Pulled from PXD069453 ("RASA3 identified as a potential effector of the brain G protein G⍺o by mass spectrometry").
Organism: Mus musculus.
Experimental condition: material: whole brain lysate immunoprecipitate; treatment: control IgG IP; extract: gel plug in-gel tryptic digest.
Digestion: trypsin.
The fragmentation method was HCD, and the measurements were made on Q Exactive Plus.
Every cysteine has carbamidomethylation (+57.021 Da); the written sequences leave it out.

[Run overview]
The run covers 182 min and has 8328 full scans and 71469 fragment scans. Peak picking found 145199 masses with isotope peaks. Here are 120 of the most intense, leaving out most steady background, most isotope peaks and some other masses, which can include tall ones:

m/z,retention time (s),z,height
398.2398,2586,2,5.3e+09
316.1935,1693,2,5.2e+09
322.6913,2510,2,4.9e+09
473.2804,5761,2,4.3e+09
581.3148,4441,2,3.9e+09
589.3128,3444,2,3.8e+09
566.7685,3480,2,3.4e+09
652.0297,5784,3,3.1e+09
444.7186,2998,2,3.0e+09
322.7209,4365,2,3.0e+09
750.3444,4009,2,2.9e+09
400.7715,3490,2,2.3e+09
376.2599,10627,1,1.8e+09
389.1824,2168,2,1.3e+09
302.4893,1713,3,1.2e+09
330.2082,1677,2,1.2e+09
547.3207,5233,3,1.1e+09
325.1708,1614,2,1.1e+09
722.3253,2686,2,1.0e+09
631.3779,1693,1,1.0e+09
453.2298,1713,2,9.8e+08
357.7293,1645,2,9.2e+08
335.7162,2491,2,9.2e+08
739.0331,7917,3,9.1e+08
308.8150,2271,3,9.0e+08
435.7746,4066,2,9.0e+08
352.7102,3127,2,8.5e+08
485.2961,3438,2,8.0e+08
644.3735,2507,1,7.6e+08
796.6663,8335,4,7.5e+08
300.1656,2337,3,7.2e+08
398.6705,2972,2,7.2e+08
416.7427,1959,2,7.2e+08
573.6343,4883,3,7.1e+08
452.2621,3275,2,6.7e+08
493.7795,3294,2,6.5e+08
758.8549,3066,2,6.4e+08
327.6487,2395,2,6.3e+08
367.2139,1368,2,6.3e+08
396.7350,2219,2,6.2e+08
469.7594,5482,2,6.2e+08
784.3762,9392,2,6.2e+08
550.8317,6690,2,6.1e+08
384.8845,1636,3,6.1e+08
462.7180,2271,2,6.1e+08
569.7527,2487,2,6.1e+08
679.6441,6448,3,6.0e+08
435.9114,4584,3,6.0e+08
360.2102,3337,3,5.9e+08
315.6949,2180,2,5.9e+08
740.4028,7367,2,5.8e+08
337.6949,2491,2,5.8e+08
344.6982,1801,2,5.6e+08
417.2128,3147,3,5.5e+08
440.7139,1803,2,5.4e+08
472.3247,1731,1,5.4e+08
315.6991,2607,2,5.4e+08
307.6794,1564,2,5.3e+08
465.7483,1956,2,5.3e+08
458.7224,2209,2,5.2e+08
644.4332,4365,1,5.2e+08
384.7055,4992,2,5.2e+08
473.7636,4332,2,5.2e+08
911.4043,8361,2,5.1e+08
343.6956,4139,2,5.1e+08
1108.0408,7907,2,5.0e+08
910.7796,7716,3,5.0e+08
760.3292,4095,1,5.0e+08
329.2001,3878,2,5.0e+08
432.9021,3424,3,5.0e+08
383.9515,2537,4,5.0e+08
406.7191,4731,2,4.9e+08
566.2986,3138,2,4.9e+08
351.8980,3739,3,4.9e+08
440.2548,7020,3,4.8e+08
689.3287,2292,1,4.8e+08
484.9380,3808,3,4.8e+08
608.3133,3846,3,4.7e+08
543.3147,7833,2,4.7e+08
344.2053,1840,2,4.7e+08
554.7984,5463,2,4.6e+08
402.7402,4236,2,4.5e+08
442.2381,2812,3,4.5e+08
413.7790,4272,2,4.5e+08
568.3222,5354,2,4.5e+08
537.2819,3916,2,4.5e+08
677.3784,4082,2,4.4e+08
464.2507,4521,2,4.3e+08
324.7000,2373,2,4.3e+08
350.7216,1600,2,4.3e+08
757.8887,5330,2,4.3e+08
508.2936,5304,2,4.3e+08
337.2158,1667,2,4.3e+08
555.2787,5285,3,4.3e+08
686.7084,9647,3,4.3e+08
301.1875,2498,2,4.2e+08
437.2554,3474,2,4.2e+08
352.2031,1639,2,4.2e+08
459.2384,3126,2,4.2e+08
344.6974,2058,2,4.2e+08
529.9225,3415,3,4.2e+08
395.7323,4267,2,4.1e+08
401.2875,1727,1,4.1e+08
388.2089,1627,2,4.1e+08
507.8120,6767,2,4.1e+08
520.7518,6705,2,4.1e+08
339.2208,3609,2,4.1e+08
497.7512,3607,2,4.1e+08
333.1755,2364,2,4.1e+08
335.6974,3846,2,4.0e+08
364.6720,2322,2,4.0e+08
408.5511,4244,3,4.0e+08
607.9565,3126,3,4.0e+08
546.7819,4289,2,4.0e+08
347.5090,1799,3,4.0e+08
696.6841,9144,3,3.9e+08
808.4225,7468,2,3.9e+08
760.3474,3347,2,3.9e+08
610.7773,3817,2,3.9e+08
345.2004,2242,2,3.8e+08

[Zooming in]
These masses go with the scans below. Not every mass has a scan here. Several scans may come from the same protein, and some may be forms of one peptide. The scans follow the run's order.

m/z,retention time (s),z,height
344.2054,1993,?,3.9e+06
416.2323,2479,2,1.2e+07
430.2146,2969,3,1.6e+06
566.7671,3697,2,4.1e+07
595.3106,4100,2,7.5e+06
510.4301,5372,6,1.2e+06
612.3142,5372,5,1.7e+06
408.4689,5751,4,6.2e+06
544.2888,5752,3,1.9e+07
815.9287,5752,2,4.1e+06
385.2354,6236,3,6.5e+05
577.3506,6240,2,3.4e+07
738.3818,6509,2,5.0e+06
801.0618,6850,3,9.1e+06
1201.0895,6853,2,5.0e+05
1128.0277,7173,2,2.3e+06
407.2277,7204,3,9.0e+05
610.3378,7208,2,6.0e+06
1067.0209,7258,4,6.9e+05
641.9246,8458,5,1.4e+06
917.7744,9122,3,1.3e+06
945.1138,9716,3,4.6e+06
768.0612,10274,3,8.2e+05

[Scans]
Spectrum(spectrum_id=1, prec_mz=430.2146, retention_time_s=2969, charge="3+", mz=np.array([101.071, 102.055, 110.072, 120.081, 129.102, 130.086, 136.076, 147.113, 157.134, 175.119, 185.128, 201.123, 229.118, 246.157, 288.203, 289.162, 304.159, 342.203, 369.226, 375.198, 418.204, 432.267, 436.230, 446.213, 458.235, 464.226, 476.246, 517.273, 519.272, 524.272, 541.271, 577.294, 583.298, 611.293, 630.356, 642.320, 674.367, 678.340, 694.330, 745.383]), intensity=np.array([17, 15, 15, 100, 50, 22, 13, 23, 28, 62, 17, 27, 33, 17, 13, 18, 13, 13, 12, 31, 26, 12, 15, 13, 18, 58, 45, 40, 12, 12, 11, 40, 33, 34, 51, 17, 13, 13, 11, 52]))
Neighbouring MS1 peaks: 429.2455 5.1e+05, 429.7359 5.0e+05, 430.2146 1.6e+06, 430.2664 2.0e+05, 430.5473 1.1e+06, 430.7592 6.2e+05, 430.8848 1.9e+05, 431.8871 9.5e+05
Matches:
1. RGYSFTTTAER: 99%
Protein: Actin, cytoplasmic 1 (Actb, P60710) (or a close relative)
Peak annotations:
m/z 120.081: imm. F
m/z 175.119: y1
m/z 464.226: b4
m/z 476.246: y4
m/z 577.294: y5
m/z 611.293: b5
m/z 583.298: a5
m/z 375.198: y3
m/z 458.235: y4-H2O
m/z 102.055: imm. E
m/z 436.230: a4
m/z 678.340: y6
m/z 446.213: b4-H2O
m/z 136.076: imm. Y
m/z 304.159: y2
m/z 694.330: b6-H2O

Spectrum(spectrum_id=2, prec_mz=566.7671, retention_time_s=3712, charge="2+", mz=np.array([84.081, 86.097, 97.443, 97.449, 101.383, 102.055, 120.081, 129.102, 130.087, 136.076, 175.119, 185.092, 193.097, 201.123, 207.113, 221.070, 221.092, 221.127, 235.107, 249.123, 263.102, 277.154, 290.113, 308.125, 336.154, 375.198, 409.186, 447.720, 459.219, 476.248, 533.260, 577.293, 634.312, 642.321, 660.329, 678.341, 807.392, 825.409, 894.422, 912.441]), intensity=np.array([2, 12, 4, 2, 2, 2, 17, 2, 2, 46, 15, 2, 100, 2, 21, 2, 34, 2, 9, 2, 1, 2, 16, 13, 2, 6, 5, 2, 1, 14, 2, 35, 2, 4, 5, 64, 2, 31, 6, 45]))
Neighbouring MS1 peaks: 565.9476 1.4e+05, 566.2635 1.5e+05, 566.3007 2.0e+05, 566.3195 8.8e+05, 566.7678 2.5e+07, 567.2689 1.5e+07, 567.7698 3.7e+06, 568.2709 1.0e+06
Compared with scan 1, this peptide measures about 156.10 Da lighter. Recurring here: that scan's y1, y3, y4, y5 and y6. Moved by the same mass: that scan's b4 to 308.125 (b3 here).
Matches:
1. GYSFTTTAER: 99%
Protein: Actin, cytoplasmic 1 (Actb, P60710) (or a close relative)
Peak annotations:
m/z 193.097: a2
m/z 678.341: y6
m/z 136.076: imm. Y
m/z 912.441: y8
m/z 577.293: y5
m/z 221.092: b2
m/z 825.409: y7
m/z 207.113: int(SF-CO)
m/z 120.081: imm. F
m/z 290.113: b3-H2O
m/z 175.119: y1
m/z 476.248: y4
m/z 308.125: b3
m/z 235.107: int(SF)
m/z 375.198: y3
m/z 660.329: y6-H2O
m/z 447.720: y8-H2O^2+
m/z 807.392: y7-H2O
m/z 249.123: int(FT)
m/z 221.127: int(FT-CO)
m/z 102.055: imm. E
m/z 336.154: int(SFT)
m/z 459.219: y4-NH3

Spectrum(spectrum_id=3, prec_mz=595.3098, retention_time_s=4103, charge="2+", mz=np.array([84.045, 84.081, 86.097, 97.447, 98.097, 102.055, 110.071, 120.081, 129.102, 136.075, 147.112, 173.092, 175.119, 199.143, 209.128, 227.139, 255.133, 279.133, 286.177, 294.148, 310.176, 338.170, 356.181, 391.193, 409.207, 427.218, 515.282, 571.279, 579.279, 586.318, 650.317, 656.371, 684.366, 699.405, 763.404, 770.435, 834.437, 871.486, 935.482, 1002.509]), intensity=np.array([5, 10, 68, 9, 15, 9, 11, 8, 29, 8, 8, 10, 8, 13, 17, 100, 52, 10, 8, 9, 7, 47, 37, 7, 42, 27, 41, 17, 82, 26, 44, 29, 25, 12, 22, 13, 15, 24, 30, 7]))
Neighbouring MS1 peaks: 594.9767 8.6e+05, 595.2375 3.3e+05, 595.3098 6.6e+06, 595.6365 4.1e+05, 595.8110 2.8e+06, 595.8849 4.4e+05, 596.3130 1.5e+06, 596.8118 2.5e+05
Matches:
1. [Delta:H(2)C(2)]-EVTALAPSTM[Oxidation]K: 90%
Protein: a variant or close relative of Actin, cytoplasmic 1 (Actb, P60710)
Peak annotations:
m/z 227.139: a2
m/z 579.279: y5
m/z 86.097: imm. L/I
m/z 255.133: b2
m/z 338.170: b3-H2O
m/z 650.317: y6
m/z 409.207: b4-H2O
m/z 515.282: y5-CH4SO
m/z 356.181: b3
m/z 935.482: y9
m/z 129.102: y1-H2O
m/z 427.218: b4
m/z 586.318: y6-CH4SO
m/z 871.486: y9-CH4SO
m/z 763.404: y7
m/z 834.437: y8
m/z 770.435: y8-CH4SO
m/z 699.405: y7-CH4SO
m/z 84.081: imm. K-NH3
m/z 173.092: int(TA)
m/z 102.055: imm. E
m/z 294.148: y2
m/z 147.112: y1
m/z 286.177: int(TAL)
m/z 84.045: imm. E-H2O

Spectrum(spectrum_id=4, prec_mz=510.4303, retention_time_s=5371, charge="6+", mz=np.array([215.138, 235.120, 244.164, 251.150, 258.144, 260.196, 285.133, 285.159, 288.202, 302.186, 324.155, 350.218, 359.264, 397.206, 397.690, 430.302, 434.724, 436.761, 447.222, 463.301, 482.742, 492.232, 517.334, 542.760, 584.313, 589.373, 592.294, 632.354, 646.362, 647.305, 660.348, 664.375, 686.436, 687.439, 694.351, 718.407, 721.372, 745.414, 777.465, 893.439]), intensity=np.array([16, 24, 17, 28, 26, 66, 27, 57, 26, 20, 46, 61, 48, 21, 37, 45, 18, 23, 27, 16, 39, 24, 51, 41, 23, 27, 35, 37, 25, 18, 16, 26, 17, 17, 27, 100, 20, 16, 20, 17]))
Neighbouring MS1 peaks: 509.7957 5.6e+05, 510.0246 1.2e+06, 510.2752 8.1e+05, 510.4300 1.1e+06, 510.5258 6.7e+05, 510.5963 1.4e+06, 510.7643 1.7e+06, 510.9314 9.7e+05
Matches:
1. HFAGPHFVAVNNKNEIVVTDFHNHSVK: 90%
Protein: Tripartite motif-containing protein 3 (Trim3, Q9R1R2)
Peak annotations:
m/z 324.155: b6^2+
m/z 542.760: y9^2+
m/z 482.742: b9^2+
m/z 397.690: b7^2+
m/z 592.294: y10^2+
m/z 447.222: b8^2+
m/z 285.133: b2
m/z 492.232: y8^2+
m/z 584.313: y5
m/z 721.372: y6
m/z 647.305: b6
m/z 434.724: y7^2+
m/z 893.439: b8

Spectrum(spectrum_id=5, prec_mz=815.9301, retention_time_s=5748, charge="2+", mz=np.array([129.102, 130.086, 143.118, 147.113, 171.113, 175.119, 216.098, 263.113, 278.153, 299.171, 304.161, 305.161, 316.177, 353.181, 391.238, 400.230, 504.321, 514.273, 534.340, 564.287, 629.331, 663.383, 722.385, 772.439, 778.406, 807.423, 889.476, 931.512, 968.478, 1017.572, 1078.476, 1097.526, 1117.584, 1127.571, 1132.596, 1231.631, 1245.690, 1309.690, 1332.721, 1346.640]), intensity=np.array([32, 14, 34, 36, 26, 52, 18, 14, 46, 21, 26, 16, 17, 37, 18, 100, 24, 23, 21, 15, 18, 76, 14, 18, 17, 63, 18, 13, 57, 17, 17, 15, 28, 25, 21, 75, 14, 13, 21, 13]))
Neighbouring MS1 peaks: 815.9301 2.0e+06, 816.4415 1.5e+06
Matches:
1. RKDNPIEDELVFR: 99%
Protein: Tripartite motif-containing protein 3 (Trim3, Q9R1R2)
Peak annotations:
m/z 400.230: b3
m/z 663.383: y5
m/z 1231.631: y10
m/z 807.423: p-NH3^2+
m/z 968.478: b8
m/z 175.119: y1
m/z 1117.584: y9
m/z 514.273: b4
m/z 534.340: y4
m/z 778.406: y6
m/z 305.161: y2-NH3
m/z 1097.526: b9

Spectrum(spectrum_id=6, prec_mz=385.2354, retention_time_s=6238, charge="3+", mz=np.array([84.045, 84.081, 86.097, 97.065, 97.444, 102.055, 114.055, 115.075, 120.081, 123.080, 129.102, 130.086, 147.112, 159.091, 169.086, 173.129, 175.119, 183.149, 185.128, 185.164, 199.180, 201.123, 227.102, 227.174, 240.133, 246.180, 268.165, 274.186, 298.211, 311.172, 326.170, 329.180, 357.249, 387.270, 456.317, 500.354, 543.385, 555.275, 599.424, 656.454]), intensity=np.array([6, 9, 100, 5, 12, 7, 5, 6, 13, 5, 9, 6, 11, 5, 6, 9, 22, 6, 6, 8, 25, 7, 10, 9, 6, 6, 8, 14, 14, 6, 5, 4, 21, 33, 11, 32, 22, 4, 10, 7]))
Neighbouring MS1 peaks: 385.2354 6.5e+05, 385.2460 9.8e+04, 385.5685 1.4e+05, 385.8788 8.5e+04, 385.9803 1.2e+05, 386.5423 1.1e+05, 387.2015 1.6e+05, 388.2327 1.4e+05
Matches:
1. LGSAPEVLLVR: 99%
Protein: Tripartite motif-containing protein 3 (Trim3, Q9R1R2)
Peak annotations:
m/z 86.097: imm. L/I
m/z 387.270: y3
m/z 500.354: y4
m/z 199.180: int(LL-CO)
m/z 175.119: y1
m/z 274.186: y2
m/z 227.102: int(PE)
m/z 599.424: y5
m/z 227.174: int(LL)
m/z 102.055: imm. E
m/z 311.172: b4-H2O
m/z 84.045: imm. E-H2O
m/z 240.133: b3-H2O
m/z 326.170: int(PEV)
m/z 329.180: b4
m/z 555.275: b6

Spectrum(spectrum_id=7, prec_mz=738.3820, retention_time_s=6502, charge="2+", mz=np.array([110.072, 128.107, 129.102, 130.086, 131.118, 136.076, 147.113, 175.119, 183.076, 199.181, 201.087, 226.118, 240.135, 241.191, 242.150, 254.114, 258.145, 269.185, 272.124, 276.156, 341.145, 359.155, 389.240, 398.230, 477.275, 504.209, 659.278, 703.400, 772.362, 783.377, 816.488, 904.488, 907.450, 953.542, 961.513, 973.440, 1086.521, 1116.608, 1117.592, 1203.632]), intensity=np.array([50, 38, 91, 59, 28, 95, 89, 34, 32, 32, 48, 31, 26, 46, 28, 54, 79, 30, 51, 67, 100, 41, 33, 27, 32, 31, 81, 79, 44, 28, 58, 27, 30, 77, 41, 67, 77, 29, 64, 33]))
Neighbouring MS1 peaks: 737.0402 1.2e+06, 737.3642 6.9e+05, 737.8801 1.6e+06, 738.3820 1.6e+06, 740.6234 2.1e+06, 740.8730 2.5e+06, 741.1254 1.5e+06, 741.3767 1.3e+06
Matches:
1. KDNPIEDELVFR as its M+1 isotope: 80%
Protein: Tripartite motif-containing protein 3 (Trim3, Q9R1R2), if the peptide is right
Peak annotations:
m/z 341.145: b3-NH3
m/z 1117.592: y9
m/z 175.119: y1
m/z 226.118: b2-H2O
m/z 907.450: y7

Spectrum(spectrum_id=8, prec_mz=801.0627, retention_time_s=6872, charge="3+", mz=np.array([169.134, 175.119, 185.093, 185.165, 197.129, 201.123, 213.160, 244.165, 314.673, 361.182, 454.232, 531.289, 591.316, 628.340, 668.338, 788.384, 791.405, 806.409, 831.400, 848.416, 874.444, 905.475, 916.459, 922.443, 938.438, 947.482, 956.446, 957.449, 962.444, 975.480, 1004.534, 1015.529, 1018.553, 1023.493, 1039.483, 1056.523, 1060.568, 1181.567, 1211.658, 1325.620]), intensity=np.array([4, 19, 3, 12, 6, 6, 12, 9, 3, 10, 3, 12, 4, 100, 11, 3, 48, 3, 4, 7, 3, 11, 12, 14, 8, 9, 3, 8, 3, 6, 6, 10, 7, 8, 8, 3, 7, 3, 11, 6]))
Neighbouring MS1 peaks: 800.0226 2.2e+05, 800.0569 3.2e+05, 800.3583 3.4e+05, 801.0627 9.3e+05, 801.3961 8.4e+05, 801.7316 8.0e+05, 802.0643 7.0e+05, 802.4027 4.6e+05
Matches:
1. KDLYANTVLSGGTTMYPDIADR: 90%
Protein: a variant or close relative of Actin, cytoplasmic 1 (Actb, P60710)
Peak annotations:
m/z 175.119: y1
m/z 668.338: y6-H2O
m/z 905.475: b8
m/z 361.182: y3
m/z 1018.553: b9
m/z 831.400: y7-H2O
m/z 591.316: b5
m/z 1056.523: b20^2+
m/z 788.384: b7-H2O
m/z 962.444: y8-H2O
m/z 806.409: b7

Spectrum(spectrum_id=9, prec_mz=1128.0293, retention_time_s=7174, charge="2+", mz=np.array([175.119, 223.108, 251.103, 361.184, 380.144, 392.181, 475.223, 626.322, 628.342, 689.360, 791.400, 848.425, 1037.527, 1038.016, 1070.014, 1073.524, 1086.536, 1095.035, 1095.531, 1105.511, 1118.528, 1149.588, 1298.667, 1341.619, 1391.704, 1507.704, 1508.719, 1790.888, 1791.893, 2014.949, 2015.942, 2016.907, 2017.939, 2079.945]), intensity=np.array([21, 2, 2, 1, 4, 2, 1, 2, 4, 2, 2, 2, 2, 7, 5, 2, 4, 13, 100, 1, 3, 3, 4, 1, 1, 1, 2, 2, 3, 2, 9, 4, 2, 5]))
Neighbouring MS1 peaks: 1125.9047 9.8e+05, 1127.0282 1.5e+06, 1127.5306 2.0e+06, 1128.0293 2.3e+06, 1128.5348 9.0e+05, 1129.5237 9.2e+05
Matches:
1. DLYANT[Dehydrated]VLSGGTTMYPDIADR: 15%
2. DLYANTVLS[Dehydrated]GGTTMYPDIADR: 5%
3. DLYANTVLSGGT[Dehydrated]TMYPDIADR: 5%
4. DLYANTVLSGGTT[Dehydrated]MYPDIADR: 5%
Protein: a variant or close relative of Actin, cytoplasmic 1 (Actb, P60710), if the peptide is right
Peak annotations for the first candidate:
m/z 175.119: y1
m/z 1073.524: b11
m/z 392.181: b3
m/z 361.184: y3

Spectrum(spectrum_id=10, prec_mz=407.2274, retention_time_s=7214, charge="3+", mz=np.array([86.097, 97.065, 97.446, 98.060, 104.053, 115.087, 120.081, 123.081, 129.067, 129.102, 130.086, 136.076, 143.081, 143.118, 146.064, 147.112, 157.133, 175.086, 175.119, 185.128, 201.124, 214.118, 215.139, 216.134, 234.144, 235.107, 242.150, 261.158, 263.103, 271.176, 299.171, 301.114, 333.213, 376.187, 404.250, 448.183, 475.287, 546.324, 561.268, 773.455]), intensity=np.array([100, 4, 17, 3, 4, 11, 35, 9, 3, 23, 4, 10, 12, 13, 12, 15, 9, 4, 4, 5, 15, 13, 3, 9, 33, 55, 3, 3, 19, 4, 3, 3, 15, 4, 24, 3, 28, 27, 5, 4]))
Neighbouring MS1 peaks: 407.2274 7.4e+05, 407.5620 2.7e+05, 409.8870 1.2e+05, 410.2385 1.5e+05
Matches:
1. DFLAGGIAAAVSK: 99%
Protein: ADP/ATP translocase 1 (Slc25a4, P48962)
Peak annotations:
m/z 86.097: imm. L/I
m/z 235.107: a2
m/z 120.081: imm. F
m/z 234.144: y2
m/z 475.287: y5
m/z 546.324: y6
m/z 404.250: y4
m/z 129.102: y1-H2O
m/z 263.103: b2
m/z 147.112: y1
m/z 333.213: y3
m/z 214.118: int(AAA)
m/z 143.081: int(AA)
m/z 115.087: int(AA-CO)
m/z 157.133: int(LA-CO)
m/z 216.134: y2-H2O
m/z 185.128: int(LA)
m/z 561.268: b6
m/z 130.086: y1-NH3
m/z 773.455: y9
m/z 376.187: b3
m/z 242.150: int(LAG)
m/z 299.171: int(LAGG)
m/z 129.067: int(AG)
m/z 261.158: int(FL)

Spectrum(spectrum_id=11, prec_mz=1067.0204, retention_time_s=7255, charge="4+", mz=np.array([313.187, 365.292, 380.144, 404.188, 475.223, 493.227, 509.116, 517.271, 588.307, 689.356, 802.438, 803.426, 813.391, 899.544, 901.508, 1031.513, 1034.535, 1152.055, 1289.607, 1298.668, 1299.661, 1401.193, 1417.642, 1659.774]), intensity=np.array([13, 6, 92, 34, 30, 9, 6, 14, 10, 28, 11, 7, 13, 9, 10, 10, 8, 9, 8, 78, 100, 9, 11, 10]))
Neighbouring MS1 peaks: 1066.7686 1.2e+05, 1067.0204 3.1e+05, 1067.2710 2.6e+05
Matches:
1. LCYVALGFEQEMATAASSSSLEKSYELPDGQVITIGNER as its M+1 isotope: 60%
Protein: a variant or close relative of Actin, cytoplasmic 1 (Actb, P60710), if the peptide is right
Peak annotations:
m/z 1299.661: y12 M+1
m/z 380.144: int(SYE)
m/z 1298.668: y12
m/z 475.223: y4
m/z 689.356: y6
m/z 802.438: y7
m/z 901.508: y8
m/z 588.307: y5
m/z 493.227: int(SYEL)

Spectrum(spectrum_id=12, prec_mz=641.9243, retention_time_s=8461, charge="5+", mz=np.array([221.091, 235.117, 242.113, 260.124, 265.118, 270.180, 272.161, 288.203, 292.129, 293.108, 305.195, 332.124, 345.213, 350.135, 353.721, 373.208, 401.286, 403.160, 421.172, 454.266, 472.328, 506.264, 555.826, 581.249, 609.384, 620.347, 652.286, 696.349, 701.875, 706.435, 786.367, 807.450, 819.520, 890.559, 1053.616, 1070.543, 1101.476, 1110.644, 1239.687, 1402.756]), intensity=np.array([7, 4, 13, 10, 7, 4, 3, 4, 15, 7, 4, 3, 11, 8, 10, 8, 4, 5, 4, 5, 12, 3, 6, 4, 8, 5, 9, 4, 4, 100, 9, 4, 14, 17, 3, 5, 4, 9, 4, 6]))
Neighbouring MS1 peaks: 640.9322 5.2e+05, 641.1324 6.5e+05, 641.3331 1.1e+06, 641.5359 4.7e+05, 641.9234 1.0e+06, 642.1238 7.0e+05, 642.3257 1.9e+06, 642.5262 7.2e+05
Matches:
1. TTGIVMDSGDGVTHTVPIYEGYALPHAILR, carrying a sodium ion in place of a proton (+21.982 Da) at an undetermined site: 40%
Protein: Actin, cytoplasmic 1 (Actb, P60710) (or a close relative), if the peptide is right
Peak annotations:
m/z 706.435: y6
m/z 890.559: y8
m/z 292.129: int(GYA)
m/z 819.520: y7
m/z 242.113: b3-H2O
m/z 472.328: y4
m/z 345.213: y6-NH3^2+
m/z 353.721: y6^2+
m/z 260.124: b3
m/z 1110.644: y10
m/z 373.208: b4
m/z 350.135: int(YEG)
m/z 609.384: y5
m/z 221.091: int(GY)
m/z 1402.756: y12
m/z 555.826: y10^2+
m/z 620.347: y11^2+
m/z 454.266: b5-H2O
m/z 1239.687: y11
m/z 235.117: int(PH)
m/z 305.195: y5^2+
m/z 401.286: y3
m/z 701.875: y12^2+
m/z 421.172: int(EGYA)
m/z 270.180: int(GIV)
m/z 288.203: y2
m/z 332.124: int(YEG-H2O)
m/z 272.161: int(TGI)
m/z 1053.616: y9

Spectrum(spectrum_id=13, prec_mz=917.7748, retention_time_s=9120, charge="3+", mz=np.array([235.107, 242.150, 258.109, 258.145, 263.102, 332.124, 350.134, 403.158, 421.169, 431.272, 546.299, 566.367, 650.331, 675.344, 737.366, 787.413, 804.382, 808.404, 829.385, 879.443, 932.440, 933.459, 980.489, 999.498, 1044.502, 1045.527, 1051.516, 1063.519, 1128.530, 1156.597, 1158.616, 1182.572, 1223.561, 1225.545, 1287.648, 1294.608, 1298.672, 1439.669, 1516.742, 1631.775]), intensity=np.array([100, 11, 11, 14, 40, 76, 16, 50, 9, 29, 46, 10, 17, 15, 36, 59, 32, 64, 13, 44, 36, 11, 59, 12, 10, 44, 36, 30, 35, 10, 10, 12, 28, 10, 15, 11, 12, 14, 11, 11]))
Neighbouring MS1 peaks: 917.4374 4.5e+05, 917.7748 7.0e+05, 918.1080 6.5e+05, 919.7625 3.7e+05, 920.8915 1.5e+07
Matches:
1. EKLCYVALGFEQEMATAASSSSLEK as its M+2 isotope: 90%
Protein: a variant or close relative of Actin, cytoplasmic 1 (Actb, P60710)
Peak annotations:
m/z 808.404: y8
m/z 980.489: y10
m/z 879.443: y9
m/z 1051.516: y11
m/z 737.366: y7
m/z 1128.530: b21-H2O^2+
m/z 650.331: y6
m/z 258.145: b2
m/z 1439.669: y14
m/z 1182.572: y12
m/z 242.150: int(ALG)

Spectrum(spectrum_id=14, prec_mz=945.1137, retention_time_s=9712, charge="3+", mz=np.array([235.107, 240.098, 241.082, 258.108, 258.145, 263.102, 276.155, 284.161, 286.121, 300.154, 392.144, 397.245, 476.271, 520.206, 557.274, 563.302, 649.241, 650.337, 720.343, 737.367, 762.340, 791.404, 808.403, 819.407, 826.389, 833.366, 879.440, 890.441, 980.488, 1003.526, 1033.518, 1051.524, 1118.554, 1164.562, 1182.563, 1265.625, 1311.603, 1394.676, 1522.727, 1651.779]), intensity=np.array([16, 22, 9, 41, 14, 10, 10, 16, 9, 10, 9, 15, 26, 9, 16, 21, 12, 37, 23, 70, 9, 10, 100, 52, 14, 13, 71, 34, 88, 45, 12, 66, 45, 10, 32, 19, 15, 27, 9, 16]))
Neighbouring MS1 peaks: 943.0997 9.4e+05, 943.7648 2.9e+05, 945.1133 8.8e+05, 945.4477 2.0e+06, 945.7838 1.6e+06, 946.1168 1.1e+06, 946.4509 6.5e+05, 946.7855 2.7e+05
Matches:
1. [Delta:H(2)C(2)]-EKLCYVALDFEQEMATAASSSSLEK: 70%
Protein: Actin, cytoplasmic 1 (Actb, P60710) (or a close relative), if the peptide is right
Peak annotations:
m/z 808.403: y8
m/z 980.488: y10
m/z 879.440: y9
m/z 737.367: y7
m/z 1051.524: y11
m/z 819.407: b6
m/z 1003.526: b8
m/z 1118.554: b9
m/z 258.108: int(EQ)
m/z 650.337: y6
m/z 890.441: b7
m/z 1182.563: y12
m/z 1394.676: b11
m/z 476.271: y4
m/z 720.343: b5
m/z 240.098: int(EQ-H2O)
m/z 563.302: y5
m/z 1265.625: b10
m/z 557.274: b4
m/z 1651.779: b13
m/z 284.161: b2
m/z 235.107: int(DF-CO)
m/z 1311.603: y13
m/z 397.245: b3
m/z 826.389: b13^2+
m/z 258.145: y2-H2O
m/z 1033.518: y11-H2O
m/z 1164.562: y12-H2O
m/z 276.155: y2
m/z 300.154: int(ALD)
m/z 263.102: int(DF)
m/z 392.144: int(DFE)
m/z 520.206: int(DFEQ)
m/z 1522.727: b12

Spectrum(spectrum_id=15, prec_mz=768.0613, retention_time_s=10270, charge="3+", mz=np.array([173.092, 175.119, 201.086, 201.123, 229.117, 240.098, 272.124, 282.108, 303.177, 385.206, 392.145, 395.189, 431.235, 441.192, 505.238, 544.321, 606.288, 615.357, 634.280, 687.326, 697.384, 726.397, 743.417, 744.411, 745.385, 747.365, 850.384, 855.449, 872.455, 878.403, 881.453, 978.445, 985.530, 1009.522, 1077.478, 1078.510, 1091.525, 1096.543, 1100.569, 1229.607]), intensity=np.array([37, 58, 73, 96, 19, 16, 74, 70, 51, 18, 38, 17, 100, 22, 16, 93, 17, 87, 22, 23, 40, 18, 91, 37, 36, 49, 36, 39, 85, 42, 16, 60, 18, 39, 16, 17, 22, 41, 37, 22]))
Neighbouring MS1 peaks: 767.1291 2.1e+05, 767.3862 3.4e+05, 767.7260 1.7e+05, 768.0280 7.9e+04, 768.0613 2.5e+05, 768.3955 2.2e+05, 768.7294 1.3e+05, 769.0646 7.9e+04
Matches:
1. AEALAQISAAFEDLEQALQQR: 99%
Protein: Tripartite motif-containing protein 3 (Trim3, Q9R1R2)
Peak annotations:
m/z 431.235: y3
m/z 201.123: int(IS)
m/z 544.321: y4
m/z 743.417: y6
m/z 615.357: y5
m/z 872.455: y7
m/z 272.124: b3
m/z 201.086: b2
m/z 175.119: y1
m/z 303.177: y2
m/z 697.384: b7
m/z 855.449: b9
m/z 392.145: int(FED)
m/z 1100.569: y9
m/z 173.092: a2
m/z 1229.607: y10
m/z 229.117: int(DL)
m/z 985.530: y8
m/z 726.397: y6-NH3
m/z 385.206: b4

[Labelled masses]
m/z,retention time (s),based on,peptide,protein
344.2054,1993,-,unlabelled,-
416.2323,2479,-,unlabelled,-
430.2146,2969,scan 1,RGYSFTTTAER,Actb (or a close relative)
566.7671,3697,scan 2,GYSFTTTAER,Actb (or a close relative)
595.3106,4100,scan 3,[Delta:H(2)C(2)]-EVTALAPSTM[Oxidation]K,a variant or close relative of Actb
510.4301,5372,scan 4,HFAGPHFVAVNNKNEIVVTDFHNHSVK,Trim3
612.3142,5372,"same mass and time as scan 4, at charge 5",HFAGPHFVAVNNKNEIVVTDFHNHSVK,Trim3
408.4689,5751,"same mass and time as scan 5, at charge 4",RKDNPIEDELVFR,Trim3
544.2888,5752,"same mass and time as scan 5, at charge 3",RKDNPIEDELVFR,Trim3
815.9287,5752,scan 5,RKDNPIEDELVFR,Trim3
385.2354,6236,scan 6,LGSAPEVLLVR,Trim3
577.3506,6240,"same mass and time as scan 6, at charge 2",LGSAPEVLLVR,Trim3
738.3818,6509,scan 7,KDNPIEDELVFR as its M+1 isotope (uncertain),"Trim3, if the peptide is right"
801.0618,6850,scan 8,KDLYANTVLSGGTTMYPDIADR,a variant or close relative of Actb
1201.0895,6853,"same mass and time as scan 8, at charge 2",KDLYANTVLSGGTTMYPDIADR,a variant or close relative of Actb
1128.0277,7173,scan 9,DLYANT[Dehydrated]VLSGGTTMYPDIADR (only a guess),"a variant or close relative of Actb, if the peptide is right"
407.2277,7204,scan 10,DFLAGGIAAAVSK,Slc25a4
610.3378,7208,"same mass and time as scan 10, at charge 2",DFLAGGIAAAVSK,Slc25a4
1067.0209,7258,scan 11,LCYVALGFEQEMATAASSSSLEKSYELPDGQVITIGNER as its M+1 isotope (uncertain),"a variant or close relative of Actb, if the peptide is right"
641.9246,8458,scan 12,"TTGIVMDSGDGVTHTVPIYEGYALPHAILR plus a sodium ion in place of a proton (+21.982 Da), site not determined (only a guess)","Actb (or a close relative), if the peptide is right"
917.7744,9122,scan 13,EKLCYVALGFEQEMATAASSSSLEK as its M+2 isotope,a variant or close relative of Actb
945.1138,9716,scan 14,[Delta:H(2)C(2)]-EKLCYVALDFEQEMATAASSSSLEK (uncertain),"Actb (or a close relative), if the peptide is right"
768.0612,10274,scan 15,AEALAQISAAFEDLEQALQQR,Trim3

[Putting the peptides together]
- Scans 1, 2, 3, 8 and 13: 5 peptides of Actin, cytoplasmic 1 (Actb, P60710) or of its close relatives. Scans 9, 11, 12 and 14 may belong here too.
- Scans 4, 5, 6 and 15: 4 peptides of Tripartite motif-containing protein 3 (Trim3, Q9R1R2). These scans cover residues 195-215, 261-271, 463-475 and 621-647 of its 744 residues. Scan 7 may belong here too.